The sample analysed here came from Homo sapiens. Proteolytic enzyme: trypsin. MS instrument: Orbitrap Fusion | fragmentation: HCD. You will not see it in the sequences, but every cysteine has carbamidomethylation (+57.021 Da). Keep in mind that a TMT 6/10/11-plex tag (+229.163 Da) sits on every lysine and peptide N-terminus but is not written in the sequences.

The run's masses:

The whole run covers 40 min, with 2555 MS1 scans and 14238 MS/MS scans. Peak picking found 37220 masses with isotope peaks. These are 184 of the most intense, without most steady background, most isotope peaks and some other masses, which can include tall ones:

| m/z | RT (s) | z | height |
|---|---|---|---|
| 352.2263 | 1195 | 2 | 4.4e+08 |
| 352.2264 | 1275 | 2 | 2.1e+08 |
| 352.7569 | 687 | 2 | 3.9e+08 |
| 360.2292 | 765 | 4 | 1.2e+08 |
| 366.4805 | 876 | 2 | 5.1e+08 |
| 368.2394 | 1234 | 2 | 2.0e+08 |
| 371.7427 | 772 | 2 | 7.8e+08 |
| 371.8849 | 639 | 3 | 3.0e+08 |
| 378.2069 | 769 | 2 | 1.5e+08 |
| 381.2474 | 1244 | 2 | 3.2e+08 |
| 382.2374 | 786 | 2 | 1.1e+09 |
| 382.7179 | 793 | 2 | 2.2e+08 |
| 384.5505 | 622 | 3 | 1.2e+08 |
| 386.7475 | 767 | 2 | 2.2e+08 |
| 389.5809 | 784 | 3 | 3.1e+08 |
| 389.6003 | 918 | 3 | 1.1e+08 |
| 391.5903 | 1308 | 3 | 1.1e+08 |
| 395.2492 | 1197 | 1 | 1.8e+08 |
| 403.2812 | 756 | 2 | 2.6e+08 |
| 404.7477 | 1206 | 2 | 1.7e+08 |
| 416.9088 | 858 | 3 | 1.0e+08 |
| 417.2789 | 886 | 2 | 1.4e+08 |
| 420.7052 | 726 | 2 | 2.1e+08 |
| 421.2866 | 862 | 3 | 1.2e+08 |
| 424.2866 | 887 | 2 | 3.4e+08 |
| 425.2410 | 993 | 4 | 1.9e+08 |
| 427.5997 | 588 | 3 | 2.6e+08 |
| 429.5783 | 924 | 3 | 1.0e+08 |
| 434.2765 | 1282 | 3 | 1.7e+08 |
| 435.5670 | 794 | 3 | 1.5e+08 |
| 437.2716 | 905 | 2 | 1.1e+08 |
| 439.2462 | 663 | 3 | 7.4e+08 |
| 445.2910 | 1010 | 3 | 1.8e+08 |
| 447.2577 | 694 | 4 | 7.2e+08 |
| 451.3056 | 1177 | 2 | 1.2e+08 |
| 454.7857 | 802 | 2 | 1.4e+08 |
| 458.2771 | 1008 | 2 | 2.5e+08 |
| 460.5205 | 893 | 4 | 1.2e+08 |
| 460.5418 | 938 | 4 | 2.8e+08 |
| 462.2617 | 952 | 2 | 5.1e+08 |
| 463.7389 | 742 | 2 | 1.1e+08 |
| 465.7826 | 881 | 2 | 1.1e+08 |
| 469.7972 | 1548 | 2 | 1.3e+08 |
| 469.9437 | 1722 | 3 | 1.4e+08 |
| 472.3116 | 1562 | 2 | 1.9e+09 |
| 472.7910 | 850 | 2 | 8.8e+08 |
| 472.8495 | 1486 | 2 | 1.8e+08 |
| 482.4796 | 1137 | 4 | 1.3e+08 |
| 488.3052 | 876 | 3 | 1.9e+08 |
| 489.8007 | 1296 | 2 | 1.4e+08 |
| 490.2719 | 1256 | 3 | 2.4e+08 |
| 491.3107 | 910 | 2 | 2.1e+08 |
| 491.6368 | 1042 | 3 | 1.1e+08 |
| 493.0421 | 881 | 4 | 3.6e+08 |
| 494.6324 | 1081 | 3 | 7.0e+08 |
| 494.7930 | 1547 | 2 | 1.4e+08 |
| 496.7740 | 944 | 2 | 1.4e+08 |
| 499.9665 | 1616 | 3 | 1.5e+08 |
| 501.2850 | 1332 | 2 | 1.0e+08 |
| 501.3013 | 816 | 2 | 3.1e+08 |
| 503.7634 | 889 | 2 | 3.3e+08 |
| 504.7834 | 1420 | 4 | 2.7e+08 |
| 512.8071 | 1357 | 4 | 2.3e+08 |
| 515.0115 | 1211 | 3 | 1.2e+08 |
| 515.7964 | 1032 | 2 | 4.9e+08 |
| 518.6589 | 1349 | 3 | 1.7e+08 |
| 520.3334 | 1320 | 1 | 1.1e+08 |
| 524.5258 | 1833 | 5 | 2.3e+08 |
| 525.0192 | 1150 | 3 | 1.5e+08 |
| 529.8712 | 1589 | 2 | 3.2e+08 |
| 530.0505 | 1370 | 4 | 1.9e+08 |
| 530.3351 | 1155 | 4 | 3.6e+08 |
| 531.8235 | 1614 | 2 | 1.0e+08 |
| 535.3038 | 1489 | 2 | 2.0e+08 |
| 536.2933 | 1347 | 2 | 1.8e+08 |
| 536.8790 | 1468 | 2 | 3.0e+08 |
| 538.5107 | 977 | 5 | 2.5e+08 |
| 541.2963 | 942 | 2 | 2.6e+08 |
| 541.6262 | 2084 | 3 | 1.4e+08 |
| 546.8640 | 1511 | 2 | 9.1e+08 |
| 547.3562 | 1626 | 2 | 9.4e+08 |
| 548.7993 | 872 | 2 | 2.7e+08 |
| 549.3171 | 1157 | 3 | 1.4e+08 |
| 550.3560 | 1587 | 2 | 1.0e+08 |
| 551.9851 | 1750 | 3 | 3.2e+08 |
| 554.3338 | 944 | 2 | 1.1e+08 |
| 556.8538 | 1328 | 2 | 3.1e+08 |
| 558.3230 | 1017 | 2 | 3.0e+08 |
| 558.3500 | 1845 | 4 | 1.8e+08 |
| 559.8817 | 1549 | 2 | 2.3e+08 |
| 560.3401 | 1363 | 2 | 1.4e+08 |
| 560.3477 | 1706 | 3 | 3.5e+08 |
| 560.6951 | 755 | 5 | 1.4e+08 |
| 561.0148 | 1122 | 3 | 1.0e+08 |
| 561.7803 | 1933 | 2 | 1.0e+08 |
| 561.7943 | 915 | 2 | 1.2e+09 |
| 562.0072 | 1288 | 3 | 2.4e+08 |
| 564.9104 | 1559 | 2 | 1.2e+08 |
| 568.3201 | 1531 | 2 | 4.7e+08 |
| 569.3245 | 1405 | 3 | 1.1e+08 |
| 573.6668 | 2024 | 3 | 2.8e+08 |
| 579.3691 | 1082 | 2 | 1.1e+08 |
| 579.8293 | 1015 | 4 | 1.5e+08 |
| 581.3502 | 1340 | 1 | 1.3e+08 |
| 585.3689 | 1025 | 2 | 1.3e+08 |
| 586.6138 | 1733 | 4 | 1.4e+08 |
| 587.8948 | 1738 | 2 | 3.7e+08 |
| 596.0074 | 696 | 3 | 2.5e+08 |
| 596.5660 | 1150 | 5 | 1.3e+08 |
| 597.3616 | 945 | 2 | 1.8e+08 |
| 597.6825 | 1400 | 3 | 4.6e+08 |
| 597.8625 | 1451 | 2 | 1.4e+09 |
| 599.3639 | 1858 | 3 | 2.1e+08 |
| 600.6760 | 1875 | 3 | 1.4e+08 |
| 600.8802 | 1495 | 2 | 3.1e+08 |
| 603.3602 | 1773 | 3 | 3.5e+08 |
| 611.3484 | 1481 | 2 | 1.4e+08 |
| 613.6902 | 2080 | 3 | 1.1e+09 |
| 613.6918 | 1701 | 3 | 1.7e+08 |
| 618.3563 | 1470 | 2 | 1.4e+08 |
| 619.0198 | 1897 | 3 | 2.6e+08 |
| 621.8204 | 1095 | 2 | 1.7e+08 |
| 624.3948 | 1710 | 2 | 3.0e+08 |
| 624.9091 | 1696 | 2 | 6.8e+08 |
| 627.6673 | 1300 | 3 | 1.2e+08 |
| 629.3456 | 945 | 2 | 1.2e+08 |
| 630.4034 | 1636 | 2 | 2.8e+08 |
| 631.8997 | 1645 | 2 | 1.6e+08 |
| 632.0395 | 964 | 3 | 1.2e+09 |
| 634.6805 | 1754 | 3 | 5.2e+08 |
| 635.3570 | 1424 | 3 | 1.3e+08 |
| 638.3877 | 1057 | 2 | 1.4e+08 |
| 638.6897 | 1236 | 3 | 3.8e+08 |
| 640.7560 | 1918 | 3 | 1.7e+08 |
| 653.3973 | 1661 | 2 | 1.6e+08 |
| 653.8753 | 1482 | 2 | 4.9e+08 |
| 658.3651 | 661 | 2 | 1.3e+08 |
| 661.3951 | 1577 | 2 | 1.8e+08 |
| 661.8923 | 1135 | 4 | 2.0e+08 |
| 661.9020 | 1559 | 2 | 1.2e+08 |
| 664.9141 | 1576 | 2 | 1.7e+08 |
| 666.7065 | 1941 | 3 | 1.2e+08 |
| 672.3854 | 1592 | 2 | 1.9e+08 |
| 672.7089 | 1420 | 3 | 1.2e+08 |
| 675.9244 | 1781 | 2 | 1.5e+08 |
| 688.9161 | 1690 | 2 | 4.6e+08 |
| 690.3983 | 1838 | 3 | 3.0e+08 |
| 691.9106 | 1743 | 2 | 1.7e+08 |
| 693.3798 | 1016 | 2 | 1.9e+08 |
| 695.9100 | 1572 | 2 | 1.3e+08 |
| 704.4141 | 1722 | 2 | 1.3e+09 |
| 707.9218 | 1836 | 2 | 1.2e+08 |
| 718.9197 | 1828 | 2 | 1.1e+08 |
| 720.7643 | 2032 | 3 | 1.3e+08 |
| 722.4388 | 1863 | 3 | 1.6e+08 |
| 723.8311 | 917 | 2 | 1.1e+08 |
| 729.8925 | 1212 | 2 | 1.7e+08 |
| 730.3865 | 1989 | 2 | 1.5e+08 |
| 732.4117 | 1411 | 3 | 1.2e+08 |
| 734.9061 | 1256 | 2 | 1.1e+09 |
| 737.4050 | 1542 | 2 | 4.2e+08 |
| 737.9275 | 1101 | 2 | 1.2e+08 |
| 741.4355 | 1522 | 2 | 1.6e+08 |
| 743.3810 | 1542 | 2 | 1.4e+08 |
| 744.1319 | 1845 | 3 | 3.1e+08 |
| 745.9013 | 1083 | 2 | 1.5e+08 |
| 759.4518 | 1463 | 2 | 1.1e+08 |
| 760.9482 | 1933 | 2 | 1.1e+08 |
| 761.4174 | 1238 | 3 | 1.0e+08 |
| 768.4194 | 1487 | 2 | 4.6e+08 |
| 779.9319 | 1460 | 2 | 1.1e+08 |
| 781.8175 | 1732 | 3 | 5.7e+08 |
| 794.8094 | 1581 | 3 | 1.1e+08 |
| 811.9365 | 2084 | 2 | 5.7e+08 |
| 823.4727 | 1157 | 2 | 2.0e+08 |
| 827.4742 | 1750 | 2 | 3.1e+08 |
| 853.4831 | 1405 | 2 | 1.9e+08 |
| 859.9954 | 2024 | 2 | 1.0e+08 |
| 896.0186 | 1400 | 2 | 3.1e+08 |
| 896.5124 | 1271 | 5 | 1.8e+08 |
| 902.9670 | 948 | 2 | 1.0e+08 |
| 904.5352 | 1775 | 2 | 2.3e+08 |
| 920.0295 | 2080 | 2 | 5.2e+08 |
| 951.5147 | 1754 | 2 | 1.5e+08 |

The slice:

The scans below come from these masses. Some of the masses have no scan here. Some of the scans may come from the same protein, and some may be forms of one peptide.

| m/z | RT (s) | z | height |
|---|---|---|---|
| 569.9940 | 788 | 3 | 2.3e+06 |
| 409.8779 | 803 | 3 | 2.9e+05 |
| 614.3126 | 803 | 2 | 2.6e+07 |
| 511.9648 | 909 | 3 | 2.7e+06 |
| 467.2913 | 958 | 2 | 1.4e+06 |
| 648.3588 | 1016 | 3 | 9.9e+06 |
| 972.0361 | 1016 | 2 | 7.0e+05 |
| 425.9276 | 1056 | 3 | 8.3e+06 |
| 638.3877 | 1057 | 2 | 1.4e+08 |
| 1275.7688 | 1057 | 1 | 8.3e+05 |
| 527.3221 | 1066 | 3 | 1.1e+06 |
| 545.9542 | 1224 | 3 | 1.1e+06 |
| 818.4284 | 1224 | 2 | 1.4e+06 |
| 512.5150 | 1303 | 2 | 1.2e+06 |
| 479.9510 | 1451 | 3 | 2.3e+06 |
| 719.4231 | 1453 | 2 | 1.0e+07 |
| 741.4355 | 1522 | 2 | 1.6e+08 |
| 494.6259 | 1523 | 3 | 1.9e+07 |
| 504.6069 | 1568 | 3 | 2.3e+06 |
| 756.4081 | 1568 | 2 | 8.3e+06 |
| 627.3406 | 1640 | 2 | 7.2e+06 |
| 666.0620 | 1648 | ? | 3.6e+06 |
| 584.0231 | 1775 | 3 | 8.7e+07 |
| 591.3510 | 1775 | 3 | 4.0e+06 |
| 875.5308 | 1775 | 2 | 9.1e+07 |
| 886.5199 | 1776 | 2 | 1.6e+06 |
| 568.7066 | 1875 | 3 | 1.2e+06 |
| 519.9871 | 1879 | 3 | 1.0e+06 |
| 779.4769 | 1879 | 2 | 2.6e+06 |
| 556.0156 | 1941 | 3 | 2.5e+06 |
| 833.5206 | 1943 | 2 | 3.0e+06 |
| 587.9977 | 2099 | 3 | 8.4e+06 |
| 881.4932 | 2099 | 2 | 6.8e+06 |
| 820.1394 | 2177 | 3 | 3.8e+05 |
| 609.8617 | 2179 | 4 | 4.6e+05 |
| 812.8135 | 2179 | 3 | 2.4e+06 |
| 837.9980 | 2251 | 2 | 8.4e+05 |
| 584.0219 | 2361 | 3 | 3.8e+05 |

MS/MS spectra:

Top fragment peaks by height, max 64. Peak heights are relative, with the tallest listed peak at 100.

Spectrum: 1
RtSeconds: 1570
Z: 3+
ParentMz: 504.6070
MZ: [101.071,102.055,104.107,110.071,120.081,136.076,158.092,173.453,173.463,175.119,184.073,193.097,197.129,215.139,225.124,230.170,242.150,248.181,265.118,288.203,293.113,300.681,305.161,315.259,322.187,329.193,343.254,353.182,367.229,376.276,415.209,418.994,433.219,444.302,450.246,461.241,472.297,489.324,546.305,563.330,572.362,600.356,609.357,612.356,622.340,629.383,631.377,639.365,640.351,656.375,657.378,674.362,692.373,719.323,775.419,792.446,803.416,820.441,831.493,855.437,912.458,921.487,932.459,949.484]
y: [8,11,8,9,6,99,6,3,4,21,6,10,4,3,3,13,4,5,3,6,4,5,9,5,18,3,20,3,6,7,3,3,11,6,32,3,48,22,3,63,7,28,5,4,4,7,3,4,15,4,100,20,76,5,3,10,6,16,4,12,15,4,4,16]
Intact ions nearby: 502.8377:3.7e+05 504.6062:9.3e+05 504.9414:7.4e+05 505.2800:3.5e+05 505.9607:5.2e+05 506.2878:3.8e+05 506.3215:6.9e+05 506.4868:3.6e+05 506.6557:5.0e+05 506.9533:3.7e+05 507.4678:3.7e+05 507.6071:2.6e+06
Potential peptides:
* LEQGYELQFR (0.99)
Assigned peaks: 101.071 [imm Q], 102.055 [imm E], 120.081 [imm F], 136.076 [imm Y], 158.092 [y1-NH3], 175.119 [y1], 230.170 [intact tag], 242.150 [int LQ], 265.118 [int YE-CO], 293.113 [int YE], 305.161 [y2-NH3], 315.259 [a1], 322.187 [y2], 343.254 [b1], 433.219 [y3-NH3], 444.302 [a2], 450.246 [y3], 472.297 [b2], 546.305 [y4-NH3], 563.330 [y4], 572.362 [a3], 600.356 [b3], 629.383 [a4], 639.365 [b4-H2O], 640.351 [b4-NH3], 657.378 [b4], 674.362 [y5-H2O], 692.373 [y5], 792.446 [a5], 803.416 [b5-NH3], 820.441 [b5], 855.437 [y6], 912.458 [y7], 921.487 [a6], 932.459 [b6-NH3], 949.484 [b6]

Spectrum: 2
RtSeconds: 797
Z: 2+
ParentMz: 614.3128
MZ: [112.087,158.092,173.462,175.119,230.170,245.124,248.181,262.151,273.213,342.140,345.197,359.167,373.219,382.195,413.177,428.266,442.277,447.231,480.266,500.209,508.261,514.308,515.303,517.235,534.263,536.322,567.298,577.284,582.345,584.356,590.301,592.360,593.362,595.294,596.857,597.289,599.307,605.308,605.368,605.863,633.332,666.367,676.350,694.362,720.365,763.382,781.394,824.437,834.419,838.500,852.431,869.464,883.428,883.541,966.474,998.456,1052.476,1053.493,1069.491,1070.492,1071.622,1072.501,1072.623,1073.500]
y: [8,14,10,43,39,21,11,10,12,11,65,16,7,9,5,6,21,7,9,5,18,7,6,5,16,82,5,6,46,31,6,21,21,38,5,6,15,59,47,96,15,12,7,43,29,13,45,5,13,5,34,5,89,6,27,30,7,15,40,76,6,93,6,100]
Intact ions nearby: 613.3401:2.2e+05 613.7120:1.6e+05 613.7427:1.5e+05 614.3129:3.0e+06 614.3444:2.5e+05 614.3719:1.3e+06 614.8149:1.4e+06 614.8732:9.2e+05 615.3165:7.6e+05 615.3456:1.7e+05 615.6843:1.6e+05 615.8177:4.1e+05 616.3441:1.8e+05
Potential peptides:
* DYSVSANSR (0.99)
Assigned peaks: 112.087 [imm R-NH3], 158.092 [y1-NH3], 175.119 [y1], 230.170 [intact tag], 245.124 [y2-NH3], 262.151 [y2], 345.197 [b1], 359.167 [y3-NH3], 447.231 [y4], 480.266 [a2], 508.261 [b2], 517.235 [y5-NH3], 534.263 [y5], 567.298 [a3], 577.284 [b3-H2O], 595.294 [b3], 605.308 [precursor-H2O++], 633.332 [y6], 666.367 [a4], 676.350 [b4-H2O], 694.362 [b4], 720.365 [y7], 763.382 [b5-H2O], 781.394 [b5], 824.437 [a6], 834.419 [b6-H2O], 852.431 [b6], 883.428 [y8], 966.474 [b7]

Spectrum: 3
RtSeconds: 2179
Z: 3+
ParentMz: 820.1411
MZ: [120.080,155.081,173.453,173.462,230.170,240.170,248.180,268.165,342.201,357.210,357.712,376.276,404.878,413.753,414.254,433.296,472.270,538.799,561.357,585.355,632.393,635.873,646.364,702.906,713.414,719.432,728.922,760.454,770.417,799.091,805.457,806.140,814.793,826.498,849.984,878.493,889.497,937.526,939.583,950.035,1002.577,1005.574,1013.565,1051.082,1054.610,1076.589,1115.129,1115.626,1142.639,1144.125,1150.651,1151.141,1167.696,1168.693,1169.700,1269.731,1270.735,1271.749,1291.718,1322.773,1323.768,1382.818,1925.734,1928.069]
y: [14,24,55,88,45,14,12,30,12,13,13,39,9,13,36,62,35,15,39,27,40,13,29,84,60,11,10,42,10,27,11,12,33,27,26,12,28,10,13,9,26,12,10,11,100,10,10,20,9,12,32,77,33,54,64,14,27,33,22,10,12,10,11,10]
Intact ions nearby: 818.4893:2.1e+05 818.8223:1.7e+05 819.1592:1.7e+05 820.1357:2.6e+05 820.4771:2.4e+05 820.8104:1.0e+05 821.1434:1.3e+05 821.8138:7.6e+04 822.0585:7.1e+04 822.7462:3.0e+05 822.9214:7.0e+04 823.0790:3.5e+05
Potential peptides: no peptide assigned

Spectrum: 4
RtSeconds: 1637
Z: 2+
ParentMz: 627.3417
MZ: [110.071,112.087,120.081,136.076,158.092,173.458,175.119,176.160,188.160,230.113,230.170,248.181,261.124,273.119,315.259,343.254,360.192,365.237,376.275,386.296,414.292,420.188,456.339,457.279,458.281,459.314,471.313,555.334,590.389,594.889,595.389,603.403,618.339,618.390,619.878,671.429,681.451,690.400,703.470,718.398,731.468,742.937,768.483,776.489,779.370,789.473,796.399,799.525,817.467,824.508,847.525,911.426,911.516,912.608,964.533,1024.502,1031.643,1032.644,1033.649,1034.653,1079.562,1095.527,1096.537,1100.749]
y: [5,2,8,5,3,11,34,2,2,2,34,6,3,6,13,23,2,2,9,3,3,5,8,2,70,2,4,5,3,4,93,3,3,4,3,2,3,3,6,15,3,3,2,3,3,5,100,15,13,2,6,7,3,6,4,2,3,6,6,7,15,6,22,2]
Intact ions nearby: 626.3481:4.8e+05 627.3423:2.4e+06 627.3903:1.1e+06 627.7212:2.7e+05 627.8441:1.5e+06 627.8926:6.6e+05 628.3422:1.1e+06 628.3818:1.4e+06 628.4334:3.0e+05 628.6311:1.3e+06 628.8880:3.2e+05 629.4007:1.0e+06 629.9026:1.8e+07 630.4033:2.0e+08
Potential peptides:
* IDPYVFDR (0.99)
Assigned peaks: 112.087 [imm R-NH3], 120.081 [imm F], 136.076 [imm Y], 158.092 [y1-NH3], 175.119 [y1], 230.170 [intact tag], 261.124 [int PY], 273.119 [y2-NH3], 315.259 [a1], 343.254 [b1], 360.192 [int PYV], 420.188 [y3-NH3], 458.281 [b2], 555.334 [b3], 618.339 [precursor-H2O++], 690.400 [a4], 718.398 [b4], 779.370 [y6-NH3], 789.473 [a5], 796.399 [y6], 817.467 [b5], 911.426 [y7], 964.533 [b6], 1079.562 [b7]

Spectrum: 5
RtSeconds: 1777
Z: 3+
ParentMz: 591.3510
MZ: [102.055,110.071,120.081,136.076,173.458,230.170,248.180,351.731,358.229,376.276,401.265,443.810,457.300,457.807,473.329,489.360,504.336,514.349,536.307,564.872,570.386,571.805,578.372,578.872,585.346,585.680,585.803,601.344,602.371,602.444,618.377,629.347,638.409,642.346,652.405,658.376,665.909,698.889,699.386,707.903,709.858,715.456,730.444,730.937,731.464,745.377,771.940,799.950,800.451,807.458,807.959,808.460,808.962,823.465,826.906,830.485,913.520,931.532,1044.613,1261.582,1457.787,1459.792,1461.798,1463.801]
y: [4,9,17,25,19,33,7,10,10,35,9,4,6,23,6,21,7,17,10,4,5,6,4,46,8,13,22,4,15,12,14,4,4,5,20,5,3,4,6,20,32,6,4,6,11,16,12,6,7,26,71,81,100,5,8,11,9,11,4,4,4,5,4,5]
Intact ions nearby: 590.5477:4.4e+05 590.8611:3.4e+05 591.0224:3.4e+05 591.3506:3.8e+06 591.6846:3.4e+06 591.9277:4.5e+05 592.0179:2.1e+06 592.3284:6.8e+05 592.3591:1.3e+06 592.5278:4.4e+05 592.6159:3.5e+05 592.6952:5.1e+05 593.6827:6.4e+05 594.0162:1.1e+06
Potential peptides:
* QVIQSAYEIIK, carrying a sodium ion in place of a proton (+21.982 Da) at an undetermined site (0.90)
Assigned peaks: 136.076 [imm Y], 230.170 [intact tag], 358.229 [b1], 376.276 [y1], 457.300 [b2], 489.360 [y2], 570.386 [b3], 585.346 [precursor-H2O+++], 585.680 [precursor-NH3+++], 602.444 [y3], 658.376 [y9++], 707.903 [y10++]

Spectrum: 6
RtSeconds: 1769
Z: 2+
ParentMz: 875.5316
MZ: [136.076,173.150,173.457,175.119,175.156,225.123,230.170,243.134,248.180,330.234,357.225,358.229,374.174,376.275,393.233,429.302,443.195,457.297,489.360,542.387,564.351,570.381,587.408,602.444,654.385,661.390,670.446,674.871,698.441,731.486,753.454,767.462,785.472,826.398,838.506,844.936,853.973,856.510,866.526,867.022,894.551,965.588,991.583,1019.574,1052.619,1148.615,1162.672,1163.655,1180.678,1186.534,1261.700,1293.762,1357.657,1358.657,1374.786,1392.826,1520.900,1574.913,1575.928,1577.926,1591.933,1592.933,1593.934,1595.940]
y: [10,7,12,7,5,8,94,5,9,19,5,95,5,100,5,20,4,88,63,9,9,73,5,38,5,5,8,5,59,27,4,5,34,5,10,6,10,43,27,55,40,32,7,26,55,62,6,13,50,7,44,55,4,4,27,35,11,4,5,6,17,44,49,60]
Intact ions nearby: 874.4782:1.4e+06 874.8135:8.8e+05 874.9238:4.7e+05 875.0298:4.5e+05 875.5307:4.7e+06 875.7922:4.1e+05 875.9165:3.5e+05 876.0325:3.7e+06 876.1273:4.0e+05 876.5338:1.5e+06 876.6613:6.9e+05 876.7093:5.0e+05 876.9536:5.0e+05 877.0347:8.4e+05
Relative to scan 5, this peptide measures about 21.98 Da lighter. Shared peaks include scan 5's b1, b2, b3, y1, y2 and y3.
Potential peptides:
* QVIQSAYEIIK (0.99)
Assigned peaks: 136.076 [imm Y], 225.123 [int EI-H2O], 230.170 [intact tag], 243.134 [int EI], 330.234 [a1], 358.229 [b1], 376.275 [y1], 429.302 [a2], 457.297 [b2], 489.360 [y2], 542.387 [a3], 570.381 [b3], 602.444 [y3], 670.446 [a4], 698.441 [b4], 731.486 [y4], 767.462 [b5-H2O], 785.472 [b5], 838.506 [b6-H2O], 856.510 [b6], 866.526 [precursor-H2O++], 867.022 [precursor-NH3++], 894.551 [y5], 965.588 [y6], 991.583 [a7], 1019.574 [b7], 1052.619 [y7], 1148.615 [b8], 1162.672 [y8-H2O], 1163.655 [y8-NH3], 1180.678 [y8], 1261.700 [b9], 1293.762 [y9], 1374.786 [b10], 1392.826 [y10]

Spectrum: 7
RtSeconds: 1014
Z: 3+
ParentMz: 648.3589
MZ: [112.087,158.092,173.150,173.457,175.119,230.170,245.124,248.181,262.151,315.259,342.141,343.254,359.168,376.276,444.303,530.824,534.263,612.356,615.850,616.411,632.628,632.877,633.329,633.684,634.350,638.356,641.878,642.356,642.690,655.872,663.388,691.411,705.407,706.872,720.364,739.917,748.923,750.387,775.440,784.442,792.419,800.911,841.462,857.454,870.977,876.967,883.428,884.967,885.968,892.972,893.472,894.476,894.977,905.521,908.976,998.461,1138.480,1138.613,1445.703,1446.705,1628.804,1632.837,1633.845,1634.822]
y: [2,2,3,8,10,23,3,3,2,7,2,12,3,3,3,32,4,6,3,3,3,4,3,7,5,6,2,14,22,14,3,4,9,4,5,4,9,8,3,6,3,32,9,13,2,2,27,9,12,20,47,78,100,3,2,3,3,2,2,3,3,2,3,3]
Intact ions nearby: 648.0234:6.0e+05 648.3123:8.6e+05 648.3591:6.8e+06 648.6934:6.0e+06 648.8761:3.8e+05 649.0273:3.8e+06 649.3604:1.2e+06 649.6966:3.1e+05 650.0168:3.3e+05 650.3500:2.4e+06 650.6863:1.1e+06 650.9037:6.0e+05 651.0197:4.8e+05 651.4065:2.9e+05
Relative to scan 2, the neutral mass is about 715.44 Da heavier. Shared peaks include scan 2's y1, y2, y5, y6, y7 and y8.
Potential peptides:
* ITSGKDYSVSANSR (0.99)
Assigned peaks: 112.087 [imm R-NH3], 158.092 [y1-NH3], 175.119 [y1], 230.170 [intact tag], 245.124 [y2-NH3], 262.151 [y2], 315.259 [a1], 343.254 [b1], 359.168 [y3-NH3], 444.303 [b2], 530.824 [b6++], 534.263 [y5], 612.356 [b7++], 633.329 [y6], 642.356 [precursor-H2O+++], 642.690 [precursor-NH3+++], 655.872 [b8++], 705.407 [b9++], 706.872 [y11++], 720.364 [y7], 739.917 [b10-H2O++], 748.923 [b10++], 750.387 [y12++], 775.440 [b11-H2O++], 784.442 [b11++], 800.911 [y13++], 841.462 [b12++], 883.428 [y8], 998.461 [y9]

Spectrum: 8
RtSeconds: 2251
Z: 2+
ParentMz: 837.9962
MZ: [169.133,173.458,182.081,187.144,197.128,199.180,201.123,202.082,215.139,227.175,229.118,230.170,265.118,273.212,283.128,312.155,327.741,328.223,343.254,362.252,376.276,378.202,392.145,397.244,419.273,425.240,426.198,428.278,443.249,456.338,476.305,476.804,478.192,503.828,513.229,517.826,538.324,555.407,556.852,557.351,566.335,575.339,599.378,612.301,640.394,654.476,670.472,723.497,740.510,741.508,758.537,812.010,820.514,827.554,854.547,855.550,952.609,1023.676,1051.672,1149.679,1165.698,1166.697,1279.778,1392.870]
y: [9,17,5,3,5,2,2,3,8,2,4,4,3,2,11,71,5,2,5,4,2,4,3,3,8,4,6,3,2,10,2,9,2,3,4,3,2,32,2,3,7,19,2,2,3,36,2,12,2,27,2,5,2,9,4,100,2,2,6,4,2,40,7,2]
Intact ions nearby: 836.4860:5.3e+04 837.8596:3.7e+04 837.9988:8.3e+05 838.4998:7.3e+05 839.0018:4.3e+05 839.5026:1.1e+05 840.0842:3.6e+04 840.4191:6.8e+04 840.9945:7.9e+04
Potential peptides:
* ILVVSNPVDILTY (0.95)
* IIVVSNPVDILTY (0.05)
Assigned peaks (best match): 169.133 [int PV-CO], 182.081 [y1], 187.144 [int LT-CO], 197.128 [int PV], 199.180 [int IL-CO], 201.123 [int DI-CO], 202.082 [int SN], 215.139 [int LT], 227.175 [int IL], 229.118 [int DI], 230.170 [intact tag], 265.118 [y2-H2O], 283.128 [y2], 312.155 [int PVD], 328.223 [int ILT], 343.254 [b1], 378.202 [y3-H2O], 425.240 [int PVDI], 426.198 [int NPVD], 443.249 [int DILT], 456.338 [b2], 538.324 [int PVDIL], 555.407 [b3], 654.476 [b4], 723.497 [b5-H2O], 741.508 [b5], 827.554 [a6], 855.550 [b6], 952.609 [b7], 1023.676 [a8], 1051.672 [b8], 1149.679 [b9-NH3], 1166.697 [b9], 1279.778 [b10], 1392.870 [b11]

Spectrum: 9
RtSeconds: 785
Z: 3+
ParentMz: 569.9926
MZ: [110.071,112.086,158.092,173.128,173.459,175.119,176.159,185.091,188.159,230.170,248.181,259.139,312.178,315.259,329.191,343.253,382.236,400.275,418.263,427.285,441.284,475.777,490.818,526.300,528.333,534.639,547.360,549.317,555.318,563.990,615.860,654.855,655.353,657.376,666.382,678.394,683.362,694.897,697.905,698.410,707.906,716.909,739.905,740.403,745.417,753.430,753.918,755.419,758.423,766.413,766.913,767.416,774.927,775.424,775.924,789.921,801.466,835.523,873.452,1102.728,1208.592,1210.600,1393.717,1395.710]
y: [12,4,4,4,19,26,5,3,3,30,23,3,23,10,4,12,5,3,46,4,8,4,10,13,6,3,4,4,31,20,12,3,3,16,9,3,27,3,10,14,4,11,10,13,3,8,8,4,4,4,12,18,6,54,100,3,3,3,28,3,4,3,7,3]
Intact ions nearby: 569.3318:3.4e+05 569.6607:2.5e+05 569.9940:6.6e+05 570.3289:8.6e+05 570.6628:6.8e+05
Potential peptides:
* IGQETDKTTTR (0.99)
Assigned peaks: 112.086 [imm R-NH3], 158.092 [y1-NH3], 175.119 [y1], 230.170 [intact tag], 259.139 [y2-NH3], 315.259 [a1], 343.253 [b1], 400.275 [b2], 418.263 [y5++], 475.777 [y6++], 526.300 [y7++], 528.333 [b3], 563.990 [precursor-H2O+++], 615.860 [b7++], 654.855 [y9++], 655.353 [y9++ iso1], 657.376 [b4], 666.382 [b8++], 683.362 [y10++], 707.906 [b9-H2O++], 716.909 [b9++], 758.423 [b5], 835.523 [y5], 873.452 [b6]

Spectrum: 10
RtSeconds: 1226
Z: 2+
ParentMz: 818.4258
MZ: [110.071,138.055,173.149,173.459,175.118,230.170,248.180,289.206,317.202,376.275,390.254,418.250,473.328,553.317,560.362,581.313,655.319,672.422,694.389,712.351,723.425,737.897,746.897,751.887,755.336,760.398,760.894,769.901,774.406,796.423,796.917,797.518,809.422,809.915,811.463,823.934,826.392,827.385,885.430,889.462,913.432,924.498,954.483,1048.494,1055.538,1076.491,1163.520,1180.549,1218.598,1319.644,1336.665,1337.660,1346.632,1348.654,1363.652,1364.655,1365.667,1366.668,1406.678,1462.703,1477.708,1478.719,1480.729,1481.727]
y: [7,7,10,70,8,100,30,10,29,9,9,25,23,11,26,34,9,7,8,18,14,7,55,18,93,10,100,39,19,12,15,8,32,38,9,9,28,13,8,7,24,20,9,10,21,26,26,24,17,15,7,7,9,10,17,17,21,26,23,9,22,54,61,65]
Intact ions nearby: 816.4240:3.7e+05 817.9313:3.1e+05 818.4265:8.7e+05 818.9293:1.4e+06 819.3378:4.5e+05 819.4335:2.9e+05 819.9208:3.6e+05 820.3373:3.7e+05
Potential peptides:
* STYMNSYSKP (0.99)
Assigned peaks: 230.170 [intact tag], 289.206 [a1], 317.202 [b1], 390.254 [a2], 418.250 [b2], 473.328 [y2], 553.317 [a3], 560.362 [y3], 581.313 [b3], 712.351 [b4], 723.425 [y4], 751.887 [b9-H2O++], 760.894 [b9++], 809.422 [precursor-H2O++], 809.915 [precursor-NH3++], 826.392 [b5], 885.430 [a6], 913.432 [b6], 924.498 [y6], 1048.494 [a7], 1055.538 [y7], 1076.491 [b7], 1163.520 [b8], 1218.598 [y8], 1319.644 [y9]

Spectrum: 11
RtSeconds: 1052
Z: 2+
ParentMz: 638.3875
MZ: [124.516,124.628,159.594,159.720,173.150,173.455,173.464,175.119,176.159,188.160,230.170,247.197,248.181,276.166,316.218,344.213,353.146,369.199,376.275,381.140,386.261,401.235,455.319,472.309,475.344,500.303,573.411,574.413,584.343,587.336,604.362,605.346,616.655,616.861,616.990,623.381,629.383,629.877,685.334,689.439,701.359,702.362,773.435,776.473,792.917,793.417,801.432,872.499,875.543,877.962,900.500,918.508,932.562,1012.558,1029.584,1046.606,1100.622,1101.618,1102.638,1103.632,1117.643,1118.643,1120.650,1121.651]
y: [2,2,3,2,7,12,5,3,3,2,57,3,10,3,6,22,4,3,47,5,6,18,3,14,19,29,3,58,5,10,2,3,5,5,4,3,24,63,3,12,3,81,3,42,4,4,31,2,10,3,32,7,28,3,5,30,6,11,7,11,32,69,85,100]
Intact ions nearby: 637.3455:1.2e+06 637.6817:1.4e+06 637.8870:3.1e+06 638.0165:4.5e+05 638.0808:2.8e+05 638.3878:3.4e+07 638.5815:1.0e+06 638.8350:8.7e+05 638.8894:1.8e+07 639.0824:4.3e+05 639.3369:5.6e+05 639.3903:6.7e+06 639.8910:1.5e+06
Potential peptides:
* NGVSDVVK (0.99)
Assigned peaks: 230.170 [intact tag], 316.218 [a1], 344.213 [b1], 376.275 [y1], 401.235 [b2], 472.309 [a3], 475.344 [y2], 500.303 [b3], 574.413 [y3], 587.336 [b4], 629.383 [precursor-H2O++], 629.877 [precursor-NH3++], 685.334 [b5-NH3], 689.439 [y4], 702.362 [b5], 773.435 [a6], 776.473 [y5], 801.432 [b6], 872.499 [a7], 875.543 [y6], 900.500 [b7], 932.562 [y7]

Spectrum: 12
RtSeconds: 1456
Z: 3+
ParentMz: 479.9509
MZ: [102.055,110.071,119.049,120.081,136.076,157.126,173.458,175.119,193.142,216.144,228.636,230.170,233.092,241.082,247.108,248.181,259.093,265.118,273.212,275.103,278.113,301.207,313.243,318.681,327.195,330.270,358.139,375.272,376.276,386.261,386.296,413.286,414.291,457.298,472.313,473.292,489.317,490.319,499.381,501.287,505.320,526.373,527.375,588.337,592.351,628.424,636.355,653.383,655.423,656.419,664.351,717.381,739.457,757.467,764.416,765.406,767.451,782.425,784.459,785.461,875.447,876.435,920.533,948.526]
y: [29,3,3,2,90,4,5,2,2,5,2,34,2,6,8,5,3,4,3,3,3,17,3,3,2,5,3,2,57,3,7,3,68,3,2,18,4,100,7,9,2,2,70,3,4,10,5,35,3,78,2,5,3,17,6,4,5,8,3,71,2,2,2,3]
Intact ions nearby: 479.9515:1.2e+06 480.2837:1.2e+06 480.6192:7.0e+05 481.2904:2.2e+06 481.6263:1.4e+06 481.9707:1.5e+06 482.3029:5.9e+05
Potential peptides:
* ALLEEYNK (0.99)
Assigned peaks: 102.055 [imm E], 136.076 [imm Y], 230.170 [intact tag], 241.082 [int EE-H2O], 259.093 [int EE], 273.212 [a1], 278.113 [int YN], 301.207 [b1], 318.681 [y3-NH3++], 327.195 [y3++], 376.276 [y1], 386.296 [a2], 414.291 [b2], 473.292 [y2-NH3], 490.319 [y2], 499.381 [a3], 527.375 [b3], 628.424 [a4], 636.355 [y3-NH3], 653.383 [y3], 656.419 [b4], 757.467 [a5], 764.416 [y4-H2O], 767.451 [b5-H2O], 782.425 [y4], 785.461 [b5], 920.533 [a6], 948.526 [b6]

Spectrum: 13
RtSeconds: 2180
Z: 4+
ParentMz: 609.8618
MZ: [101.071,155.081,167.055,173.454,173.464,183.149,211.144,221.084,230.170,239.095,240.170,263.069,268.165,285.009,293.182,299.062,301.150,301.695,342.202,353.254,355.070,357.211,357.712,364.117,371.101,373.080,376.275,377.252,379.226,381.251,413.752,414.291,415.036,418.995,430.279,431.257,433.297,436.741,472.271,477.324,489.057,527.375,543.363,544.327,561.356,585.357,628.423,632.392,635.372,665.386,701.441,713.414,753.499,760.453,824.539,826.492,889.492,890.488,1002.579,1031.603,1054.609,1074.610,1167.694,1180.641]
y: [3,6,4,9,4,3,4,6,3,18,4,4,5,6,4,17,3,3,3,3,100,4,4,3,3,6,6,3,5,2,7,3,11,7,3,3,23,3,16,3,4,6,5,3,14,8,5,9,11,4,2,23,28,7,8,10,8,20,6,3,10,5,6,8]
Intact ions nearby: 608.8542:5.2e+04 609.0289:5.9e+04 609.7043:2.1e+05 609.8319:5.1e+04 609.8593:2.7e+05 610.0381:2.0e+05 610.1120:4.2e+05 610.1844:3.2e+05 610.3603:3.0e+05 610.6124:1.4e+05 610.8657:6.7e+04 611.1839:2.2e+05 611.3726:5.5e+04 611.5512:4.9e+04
Potential peptides:
* GANIQLLDLPGIIEGAAQGK (0.99)
Assigned peaks: 101.071 [imm Q], 230.170 [intact tag], 268.165 [int LPG], 342.202 [int LLD], 376.275 [y1], 381.251 [int LPGI], 433.297 [y2], 436.741 [y7-NH3++], 472.271 [b3], 544.327 [y3-NH3], 561.356 [y3], 585.357 [b4], 632.392 [y4], 635.372 [y11++], 713.414 [b5], 760.453 [y6], 826.492 [b6], 889.492 [y7], 1002.579 [y8], 1054.609 [b8], 1167.694 [b9]

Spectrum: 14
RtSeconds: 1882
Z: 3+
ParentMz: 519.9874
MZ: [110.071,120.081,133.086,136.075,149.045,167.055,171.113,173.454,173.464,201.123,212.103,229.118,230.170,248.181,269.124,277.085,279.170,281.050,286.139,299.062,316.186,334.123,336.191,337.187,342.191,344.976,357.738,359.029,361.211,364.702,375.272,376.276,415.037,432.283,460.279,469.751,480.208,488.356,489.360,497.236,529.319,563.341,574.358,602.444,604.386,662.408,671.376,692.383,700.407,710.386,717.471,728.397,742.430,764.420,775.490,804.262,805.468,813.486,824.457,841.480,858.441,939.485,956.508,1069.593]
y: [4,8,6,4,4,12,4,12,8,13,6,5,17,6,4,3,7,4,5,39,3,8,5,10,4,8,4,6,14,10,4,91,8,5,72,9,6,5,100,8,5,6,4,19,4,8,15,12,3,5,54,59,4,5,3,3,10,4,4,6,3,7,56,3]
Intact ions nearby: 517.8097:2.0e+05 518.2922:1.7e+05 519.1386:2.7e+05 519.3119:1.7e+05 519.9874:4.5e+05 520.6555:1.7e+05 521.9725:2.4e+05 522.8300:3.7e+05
Potential peptides:
* MVPNGLDILK (0.99)
Assigned peaks: 171.113 [int GL], 201.123 [int LD-CO], 212.103 [int PN], 229.118 [int LD], 230.170 [intact tag], 269.124 [int PNG], 286.139 [int GLD], 361.211 [b1], 376.276 [y1], 432.283 [a2], 460.279 [b2], 489.360 [y2], 497.236 [int PNGLD], 602.444 [y3], 671.376 [b4], 710.386 [b5-H2O], 717.471 [y4], 728.397 [b5], 813.486 [a6], 824.457 [b6-NH3], 841.480 [b6], 939.485 [b7-NH3], 956.508 [b7], 1069.593 [b8]

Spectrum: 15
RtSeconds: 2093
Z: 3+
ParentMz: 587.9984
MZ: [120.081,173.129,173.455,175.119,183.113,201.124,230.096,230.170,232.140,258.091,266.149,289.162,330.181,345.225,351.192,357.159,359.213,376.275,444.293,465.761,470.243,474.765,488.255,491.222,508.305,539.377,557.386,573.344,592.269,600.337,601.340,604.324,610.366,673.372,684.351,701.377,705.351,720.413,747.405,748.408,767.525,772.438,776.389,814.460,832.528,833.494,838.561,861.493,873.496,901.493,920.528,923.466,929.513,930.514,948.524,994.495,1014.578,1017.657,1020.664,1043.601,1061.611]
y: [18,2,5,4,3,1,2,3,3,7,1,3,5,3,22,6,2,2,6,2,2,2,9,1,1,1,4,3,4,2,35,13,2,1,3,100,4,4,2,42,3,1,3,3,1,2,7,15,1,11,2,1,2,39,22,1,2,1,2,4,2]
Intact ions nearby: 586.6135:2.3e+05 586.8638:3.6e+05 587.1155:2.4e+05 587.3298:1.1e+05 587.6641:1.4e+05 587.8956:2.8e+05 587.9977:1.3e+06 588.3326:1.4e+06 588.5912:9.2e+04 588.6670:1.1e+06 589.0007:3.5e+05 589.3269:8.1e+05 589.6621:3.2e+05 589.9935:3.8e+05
Potential peptides:
* EELFLSIPCVLGR (0.99)
Assigned peaks: 120.081 [imm F], 173.129 [int LS-CO], 175.119 [y1], 183.113 [int LS-H2O], 201.124 [int LS], 230.096 [int PC-CO], 230.170 [intact tag], 232.140 [y2], 258.091 [int PC], 345.225 [y3], 351.192 [y6++], 357.159 [int PCV], 359.213 [b1], 444.293 [y4], 470.243 [b2-H2O], 488.255 [b2], 573.344 [a3], 601.340 [b3], 604.324 [y5], 684.351 [y6-NH3], 701.377 [y6], 720.413 [a4], 748.408 [b4], 814.460 [y7], 833.494 [a5], 861.493 [b5], 901.493 [y8], 920.528 [a6], 930.514 [b6-H2O], 948.524 [b6], 1014.578 [y9], 1043.601 [b7-H2O], 1061.611 [b7]

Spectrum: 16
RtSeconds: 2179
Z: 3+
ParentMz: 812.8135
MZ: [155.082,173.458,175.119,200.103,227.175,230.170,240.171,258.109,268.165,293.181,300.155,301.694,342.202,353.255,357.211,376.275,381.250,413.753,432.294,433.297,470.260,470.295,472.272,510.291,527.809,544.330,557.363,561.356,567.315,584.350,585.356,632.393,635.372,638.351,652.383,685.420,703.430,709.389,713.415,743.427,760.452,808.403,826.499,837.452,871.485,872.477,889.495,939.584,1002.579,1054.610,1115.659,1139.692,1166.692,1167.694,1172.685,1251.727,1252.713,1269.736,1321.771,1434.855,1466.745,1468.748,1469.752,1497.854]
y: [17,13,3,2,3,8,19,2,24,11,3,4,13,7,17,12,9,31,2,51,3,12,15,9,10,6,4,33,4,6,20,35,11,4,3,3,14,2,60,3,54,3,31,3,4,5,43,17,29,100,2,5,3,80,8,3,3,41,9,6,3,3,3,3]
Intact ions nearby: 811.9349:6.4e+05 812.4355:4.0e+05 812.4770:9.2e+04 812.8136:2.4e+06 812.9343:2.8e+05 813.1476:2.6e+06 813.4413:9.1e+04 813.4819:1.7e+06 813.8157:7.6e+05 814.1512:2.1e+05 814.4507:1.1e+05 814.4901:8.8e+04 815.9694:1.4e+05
The same neutral mass as scan 13, in a different charge state and at about the same time. Recurring here: scan 13's y1, y2, y3, y4, y6, y7, y8 and y11++.
Potential peptides:
* GANIQLLDLPGIIEGAAQGK (0.99)
Assigned peaks: 155.082 [int PG], 200.103 [int AQ], 227.175 [int LL], 230.170 [intact tag], 258.109 [int EGA], 268.165 [int LPG], 300.155 [int IEG], 342.202 [int LLD], 376.275 [y1], 381.250 [int LPGI], 433.297 [y2], 470.260 [int QLLD], 472.272 [b3], 510.291 [int PGIIE], 544.330 [y3-NH3], 557.363 [a4], 561.356 [y3], 567.315 [int PGIIEG], 585.356 [b4], 632.393 [y4], 635.372 [y11++], 685.420 [a5], 703.430 [y5], 713.415 [b5], 743.427 [y6-NH3], 760.452 [y6], 826.499 [b6], 871.485 [y7-H2O], 889.495 [y7], 939.584 [b7], 1002.579 [y8], 1054.610 [b8], 1115.659 [y9], 1139.692 [a9], 1167.694 [b9], 1172.685 [y10], 1251.727 [y11-H2O], 1252.713 [y11-NH3], 1269.736 [y11], 1321.771 [b11], 1434.855 [b12], 1497.854 [y13]

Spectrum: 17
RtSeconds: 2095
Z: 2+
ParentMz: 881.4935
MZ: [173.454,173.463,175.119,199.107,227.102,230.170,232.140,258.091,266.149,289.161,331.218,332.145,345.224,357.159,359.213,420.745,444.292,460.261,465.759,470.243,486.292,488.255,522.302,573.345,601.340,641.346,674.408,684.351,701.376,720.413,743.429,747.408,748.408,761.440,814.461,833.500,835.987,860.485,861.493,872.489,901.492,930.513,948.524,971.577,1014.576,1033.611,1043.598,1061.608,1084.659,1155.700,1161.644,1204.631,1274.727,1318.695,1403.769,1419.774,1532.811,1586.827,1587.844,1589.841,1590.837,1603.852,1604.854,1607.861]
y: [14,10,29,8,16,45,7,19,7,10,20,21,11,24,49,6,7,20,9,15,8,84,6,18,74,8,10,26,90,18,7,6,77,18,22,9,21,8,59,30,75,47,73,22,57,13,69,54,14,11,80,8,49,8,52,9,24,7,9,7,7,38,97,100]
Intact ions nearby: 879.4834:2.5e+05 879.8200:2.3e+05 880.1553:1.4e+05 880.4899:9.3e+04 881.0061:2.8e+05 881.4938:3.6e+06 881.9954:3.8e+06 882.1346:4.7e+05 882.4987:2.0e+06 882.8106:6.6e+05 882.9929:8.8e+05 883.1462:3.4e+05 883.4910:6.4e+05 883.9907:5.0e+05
The same neutral mass as scan 15, in a different charge state and at about the same time. Shared peaks include that scan's y1, y2, y3, y4, y6, y7, y8 and y9.
Potential peptides:
* EELFLSIPCVLGR (0.99)
Assigned peaks: 175.119 [y1], 230.170 [intact tag], 232.140 [y2], 258.091 [int PC], 331.218 [a1], 345.224 [y3], 357.159 [int PCV], 359.213 [b1], 444.292 [y4], 460.261 [a2], 470.243 [b2-H2O], 488.255 [b2], 573.345 [a3], 601.340 [b3], 684.351 [y6-NH3], 701.376 [y6], 720.413 [a4], 748.408 [b4], 814.461 [y7], 833.500 [a5], 861.493 [b5], 872.489 [precursor-H2O++], 901.492 [y8], 930.513 [b6-H2O], 948.524 [b6], 1014.576 [y9], 1033.611 [a7], 1043.598 [b7-H2O], 1061.608 [b7], 1161.644 [y10], 1274.727 [y11], 1318.695 [b9], 1403.769 [y12]

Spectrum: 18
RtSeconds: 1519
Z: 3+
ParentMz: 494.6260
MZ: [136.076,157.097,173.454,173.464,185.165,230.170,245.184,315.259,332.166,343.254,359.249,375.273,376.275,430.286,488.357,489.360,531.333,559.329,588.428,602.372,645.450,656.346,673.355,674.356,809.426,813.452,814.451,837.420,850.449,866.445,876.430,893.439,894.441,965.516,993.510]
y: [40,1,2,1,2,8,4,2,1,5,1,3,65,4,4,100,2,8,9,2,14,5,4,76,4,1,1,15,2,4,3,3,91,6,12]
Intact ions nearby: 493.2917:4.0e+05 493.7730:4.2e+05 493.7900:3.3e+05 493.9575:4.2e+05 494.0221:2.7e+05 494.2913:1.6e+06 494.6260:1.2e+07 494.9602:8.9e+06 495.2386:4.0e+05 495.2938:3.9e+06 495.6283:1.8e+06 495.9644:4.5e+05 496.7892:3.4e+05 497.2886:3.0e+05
Potential peptides:
* LSEDYGVLK (0.99)
Assigned peaks: 136.076 [imm Y], 157.097 [int GV], 230.170 [intact tag], 245.184 [y2++], 315.259 [a1], 343.254 [b1], 359.249 [y1-NH3], 376.275 [y1], 430.286 [b2], 489.360 [y2], 531.333 [a3], 559.329 [b3], 588.428 [y3], 645.450 [y4], 656.346 [b4-H2O], 674.356 [b4], 809.426 [a5], 837.420 [b5], 866.445 [a6], 876.430 [b6-H2O], 894.441 [b6], 965.516 [a7], 993.510 [b7]

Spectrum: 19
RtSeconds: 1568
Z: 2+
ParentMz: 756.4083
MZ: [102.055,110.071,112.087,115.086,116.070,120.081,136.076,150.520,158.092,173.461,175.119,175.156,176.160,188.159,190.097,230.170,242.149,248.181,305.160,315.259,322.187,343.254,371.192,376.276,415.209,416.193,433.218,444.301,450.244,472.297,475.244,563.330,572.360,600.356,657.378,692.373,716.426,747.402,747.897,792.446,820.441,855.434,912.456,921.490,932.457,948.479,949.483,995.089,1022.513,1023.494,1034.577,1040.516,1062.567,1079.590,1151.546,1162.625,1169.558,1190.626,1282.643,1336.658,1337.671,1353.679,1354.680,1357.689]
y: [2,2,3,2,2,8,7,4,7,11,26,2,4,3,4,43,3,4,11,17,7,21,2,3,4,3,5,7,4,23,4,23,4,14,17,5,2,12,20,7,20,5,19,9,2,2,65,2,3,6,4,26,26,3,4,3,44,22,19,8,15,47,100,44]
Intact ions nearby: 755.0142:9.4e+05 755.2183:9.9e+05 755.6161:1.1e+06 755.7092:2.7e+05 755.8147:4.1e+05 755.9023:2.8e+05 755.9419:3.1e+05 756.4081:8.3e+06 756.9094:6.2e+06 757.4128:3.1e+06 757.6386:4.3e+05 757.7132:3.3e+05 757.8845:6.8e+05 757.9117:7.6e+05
The same neutral mass as scan 1, in a different charge state and at about the same time. The peaks in common include scan 1's b6, y1, y2, y3, y4, y5, y6 and y7.
Potential peptides:
* LEQGYELQFR (0.99)
Assigned peaks: 102.055 [imm E], 112.087 [imm R-NH3], 120.081 [imm F], 136.076 [imm Y], 158.092 [y1-NH3], 175.119 [y1], 230.170 [intact tag], 242.149 [int LQ], 305.160 [y2-NH3], 315.259 [a1], 322.187 [y2], 343.254 [b1], 371.192 [int ELQ], 433.218 [y3-NH3], 444.301 [a2], 450.244 [y3], 472.297 [b2], 563.330 [y4], 572.360 [a3], 600.356 [b3], 657.378 [b4], 692.373 [y5], 747.402 [precursor-H2O++], 747.897 [precursor-NH3++], 792.446 [a5], 820.441 [b5], 855.434 [y6], 912.456 [y7], 921.490 [a6], 932.457 [b6-NH3], 949.483 [b6], 1022.513 [y8-H2O], 1023.494 [y8-NH3], 1034.577 [a7], 1040.516 [y8], 1062.567 [b7], 1151.546 [y9-H2O], 1162.625 [a8], 1169.558 [y9], 1190.626 [b8]

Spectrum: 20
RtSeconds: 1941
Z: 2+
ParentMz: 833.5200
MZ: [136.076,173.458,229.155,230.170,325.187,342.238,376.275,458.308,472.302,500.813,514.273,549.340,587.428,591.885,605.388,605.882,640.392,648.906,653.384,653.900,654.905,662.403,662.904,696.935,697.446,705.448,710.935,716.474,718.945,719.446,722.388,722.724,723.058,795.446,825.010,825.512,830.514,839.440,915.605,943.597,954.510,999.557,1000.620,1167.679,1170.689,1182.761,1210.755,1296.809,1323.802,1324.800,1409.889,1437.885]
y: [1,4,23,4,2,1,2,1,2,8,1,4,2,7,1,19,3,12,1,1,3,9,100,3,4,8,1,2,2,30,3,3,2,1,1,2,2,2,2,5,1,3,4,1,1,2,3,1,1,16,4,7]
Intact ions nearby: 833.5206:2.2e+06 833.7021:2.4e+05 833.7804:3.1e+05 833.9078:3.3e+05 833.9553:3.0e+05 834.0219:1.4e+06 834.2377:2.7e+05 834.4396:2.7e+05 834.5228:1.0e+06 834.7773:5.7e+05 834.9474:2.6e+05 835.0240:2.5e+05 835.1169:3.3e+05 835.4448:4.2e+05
Potential peptides:
* KEGGLGPLNIPL (0.99)
Assigned peaks: 229.155 [y2], 230.170 [intact tag], 325.187 [int PLN], 342.238 [y3], 500.813 [b6++], 549.340 [b7++], 587.428 [b1], 605.882 [b8++], 653.900 [b9-H2O++], 662.904 [b9++], 710.935 [b10-NH3++], 716.474 [b2], 719.446 [b10++], 825.010 [precursor-NH3++], 825.512 [precursor-NH3++ iso1], 830.514 [b4], 915.605 [a5], 943.597 [b5], 1000.620 [b6], 1182.761 [a8], 1210.755 [b8], 1296.809 [a9], 1324.800 [b9], 1409.889 [a10], 1437.885 [b10]

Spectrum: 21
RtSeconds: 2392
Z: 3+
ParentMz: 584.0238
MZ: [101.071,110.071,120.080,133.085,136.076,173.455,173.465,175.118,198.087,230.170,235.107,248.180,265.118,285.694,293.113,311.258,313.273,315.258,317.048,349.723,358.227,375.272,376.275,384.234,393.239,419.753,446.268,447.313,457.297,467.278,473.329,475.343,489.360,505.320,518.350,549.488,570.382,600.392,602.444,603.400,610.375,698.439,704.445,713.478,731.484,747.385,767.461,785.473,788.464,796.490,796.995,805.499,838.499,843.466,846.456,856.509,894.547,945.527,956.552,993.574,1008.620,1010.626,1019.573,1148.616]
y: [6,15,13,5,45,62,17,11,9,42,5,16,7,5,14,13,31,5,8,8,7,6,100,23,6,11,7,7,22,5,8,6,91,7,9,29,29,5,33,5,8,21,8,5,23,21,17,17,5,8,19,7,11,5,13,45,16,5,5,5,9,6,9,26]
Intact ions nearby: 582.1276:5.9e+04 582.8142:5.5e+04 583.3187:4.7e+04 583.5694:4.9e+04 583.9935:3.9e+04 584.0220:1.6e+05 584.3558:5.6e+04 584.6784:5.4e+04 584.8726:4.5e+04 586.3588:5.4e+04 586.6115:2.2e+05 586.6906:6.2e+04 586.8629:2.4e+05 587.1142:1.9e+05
The same neutral mass as scan 6, in a different charge state, but 10 min later. The peaks in common include scan 6's b6, b7, b8, y1, y2, y3, y4 and y5.
Potential peptides:
* QVIQSAYEIIK (0.99)
Assigned peaks: 101.071 [imm Q], 136.076 [imm Y], 230.170 [intact tag], 235.107 [int AY], 265.118 [int YE-CO], 293.113 [int YE], 358.227 [b1], 376.275 [y1], 457.297 [b2], 489.360 [y2], 570.382 [b3], 602.444 [y3], 698.439 [b4], 713.478 [y4-H2O], 731.484 [y4], 767.461 [b5-H2O], 785.473 [b5], 838.499 [b6-H2O], 856.509 [b6], 894.547 [y5], 1019.573 [b7], 1148.616 [b8]

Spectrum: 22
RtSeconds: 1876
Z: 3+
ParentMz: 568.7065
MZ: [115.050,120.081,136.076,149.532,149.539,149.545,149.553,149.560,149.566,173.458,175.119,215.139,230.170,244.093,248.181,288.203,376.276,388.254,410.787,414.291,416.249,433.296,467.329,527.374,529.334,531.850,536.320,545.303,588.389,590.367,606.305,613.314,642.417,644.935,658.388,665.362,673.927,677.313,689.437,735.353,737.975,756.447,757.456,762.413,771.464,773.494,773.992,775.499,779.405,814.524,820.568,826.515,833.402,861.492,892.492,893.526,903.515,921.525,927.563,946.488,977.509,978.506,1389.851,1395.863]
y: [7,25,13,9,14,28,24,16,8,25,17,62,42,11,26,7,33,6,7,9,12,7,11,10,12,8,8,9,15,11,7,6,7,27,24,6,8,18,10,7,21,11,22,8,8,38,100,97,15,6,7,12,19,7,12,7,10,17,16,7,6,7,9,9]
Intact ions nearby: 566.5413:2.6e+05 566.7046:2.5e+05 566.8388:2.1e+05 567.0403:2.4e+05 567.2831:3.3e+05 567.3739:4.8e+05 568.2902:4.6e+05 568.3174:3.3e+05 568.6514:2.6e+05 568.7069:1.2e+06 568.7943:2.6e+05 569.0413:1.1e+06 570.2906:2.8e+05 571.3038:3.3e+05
Potential peptides:
* WLLELSKK (0.90)
Assigned peaks: 230.170 [intact tag], 376.276 [y1], 388.254 [a1], 410.787 [y3++], 416.249 [b1], 467.329 [y4++], 529.334 [b2], 531.850 [y5++], 588.389 [y6++], 642.417 [b3], 644.935 [y7++], 771.464 [b4], 820.568 [y3]

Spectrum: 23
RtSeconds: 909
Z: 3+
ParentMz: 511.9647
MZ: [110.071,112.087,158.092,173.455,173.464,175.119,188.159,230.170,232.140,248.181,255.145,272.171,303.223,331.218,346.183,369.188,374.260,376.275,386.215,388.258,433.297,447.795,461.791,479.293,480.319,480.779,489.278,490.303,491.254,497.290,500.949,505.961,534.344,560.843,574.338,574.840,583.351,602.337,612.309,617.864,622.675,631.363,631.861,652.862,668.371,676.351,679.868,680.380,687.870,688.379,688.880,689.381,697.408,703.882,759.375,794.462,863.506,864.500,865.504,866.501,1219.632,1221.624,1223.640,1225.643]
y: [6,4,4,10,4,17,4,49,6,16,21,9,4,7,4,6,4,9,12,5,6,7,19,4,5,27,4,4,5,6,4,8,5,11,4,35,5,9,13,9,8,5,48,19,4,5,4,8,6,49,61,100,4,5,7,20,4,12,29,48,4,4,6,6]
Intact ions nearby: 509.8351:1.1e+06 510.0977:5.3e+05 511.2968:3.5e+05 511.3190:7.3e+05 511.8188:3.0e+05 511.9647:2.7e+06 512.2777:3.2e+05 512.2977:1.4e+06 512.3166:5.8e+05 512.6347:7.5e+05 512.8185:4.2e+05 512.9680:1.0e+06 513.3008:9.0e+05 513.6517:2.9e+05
Potential peptides:
* TSKFPENPR (0.99)
Assigned peaks: 112.087 [imm R-NH3], 158.092 [y1-NH3], 175.119 [y1], 230.170 [intact tag], 255.145 [y2-NH3], 272.171 [y2], 303.223 [a1], 331.218 [b1], 369.188 [y3-NH3], 386.215 [y3], 388.258 [b3++], 461.791 [b4++], 505.961 [precursor-H2O+++], 574.840 [b6++], 602.337 [y8++], 612.309 [y5], 631.861 [b7++], 680.380 [b8++], 759.375 [y6]

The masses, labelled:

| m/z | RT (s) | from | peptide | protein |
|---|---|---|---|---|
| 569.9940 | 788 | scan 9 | IGQETDKTTTR | NCKAP1 |
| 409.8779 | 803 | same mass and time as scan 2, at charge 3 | DYSVSANSR | LDHC |
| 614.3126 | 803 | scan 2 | DYSVSANSR | LDHC |
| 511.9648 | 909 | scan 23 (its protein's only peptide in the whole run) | TSKFPENPR | SPATC1 (rests on one peptide) |
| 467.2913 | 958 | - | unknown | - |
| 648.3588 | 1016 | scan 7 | ITSGKDYSVSANSR | LDHC |
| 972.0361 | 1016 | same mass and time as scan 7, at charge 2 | ITSGKDYSVSANSR | LDHC |
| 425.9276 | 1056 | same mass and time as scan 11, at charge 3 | NGVSDVVK | LDHC |
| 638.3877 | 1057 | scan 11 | NGVSDVVK | LDHC |
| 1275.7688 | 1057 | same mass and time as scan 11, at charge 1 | NGVSDVVK | LDHC |
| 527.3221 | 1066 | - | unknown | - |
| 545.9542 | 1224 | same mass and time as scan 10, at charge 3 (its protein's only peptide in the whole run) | STYMNSYSKP | CFAP68 (rests on one peptide) |
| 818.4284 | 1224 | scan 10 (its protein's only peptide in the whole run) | STYMNSYSKP | CFAP68 (rests on one peptide) |
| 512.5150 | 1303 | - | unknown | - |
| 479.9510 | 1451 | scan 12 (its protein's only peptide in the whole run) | ALLEEYNK | DCTN3 (rests on one peptide) |
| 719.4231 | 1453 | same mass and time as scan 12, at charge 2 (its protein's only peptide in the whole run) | ALLEEYNK | DCTN3 (rests on one peptide) |
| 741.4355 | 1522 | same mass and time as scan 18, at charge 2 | LSEDYGVLK | PRDX2 |
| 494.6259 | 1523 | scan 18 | LSEDYGVLK | PRDX2 |
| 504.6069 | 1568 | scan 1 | LEQGYELQFR | AGL |
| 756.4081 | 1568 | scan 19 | LEQGYELQFR | AGL |
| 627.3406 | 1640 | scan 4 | IDPYVFDR | PLA2G4A |
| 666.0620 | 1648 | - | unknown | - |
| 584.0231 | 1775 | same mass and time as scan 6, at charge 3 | QVIQSAYEIIK | LDHC |
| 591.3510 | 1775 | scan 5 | QVIQSAYEIIK with a sodium ion in place of a proton (+21.982 Da); the site is not settled | LDHC |
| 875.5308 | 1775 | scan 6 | QVIQSAYEIIK | LDHC |
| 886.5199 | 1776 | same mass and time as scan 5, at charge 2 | QVIQSAYEIIK with a sodium ion in place of a proton (+21.982 Da); the site is not settled | LDHC |
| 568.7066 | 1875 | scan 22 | WLLELSKK | AGL |
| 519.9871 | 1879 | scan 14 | MVPNGLDILK | AGL |
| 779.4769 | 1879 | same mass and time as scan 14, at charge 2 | MVPNGLDILK | AGL |
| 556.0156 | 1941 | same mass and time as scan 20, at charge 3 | KEGGLGPLNIPL | PRDX2 |
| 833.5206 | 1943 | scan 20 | KEGGLGPLNIPL | PRDX2 |
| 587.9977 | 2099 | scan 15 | EELFLSIPCVLGR | LDHC |
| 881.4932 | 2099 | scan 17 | EELFLSIPCVLGR | LDHC |
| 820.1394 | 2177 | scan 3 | unknown | - |
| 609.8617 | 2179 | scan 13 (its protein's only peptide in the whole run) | GANIQLLDLPGIIEGAAQGK | DRG2 (rests on one peptide) |
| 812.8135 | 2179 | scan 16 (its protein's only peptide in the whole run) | GANIQLLDLPGIIEGAAQGK | DRG2 (rests on one peptide) |
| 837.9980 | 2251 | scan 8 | ILVVSNPVDILTY | LDHC (or a close relative) |
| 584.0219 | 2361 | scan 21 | QVIQSAYEIIK | LDHC |

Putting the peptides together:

- Scans 1, 14, 19 and 22: 3 peptides of Glycogen debranching enzyme (AGL, P35573). These scans cover residues 25-34, 1167-1176 and 1296-1303 of its 1532 residues.
- Scans 2, 5, 6, 7, 8, 11, 15, 17 and 21: 6 peptides of L-lactate dehydrogenase C chain (LDHC, P07864). These scans cover residues 77-90, 133-145, 233-243 and 285-305 of its 332 residues. 1 of the peptides could also come from a close relative.
- Scans 18 and 20: 2 peptides of Peroxiredoxin-2 (PRDX2, P32119). These scans cover residues 92-103 and 111-119 of its 198 residues.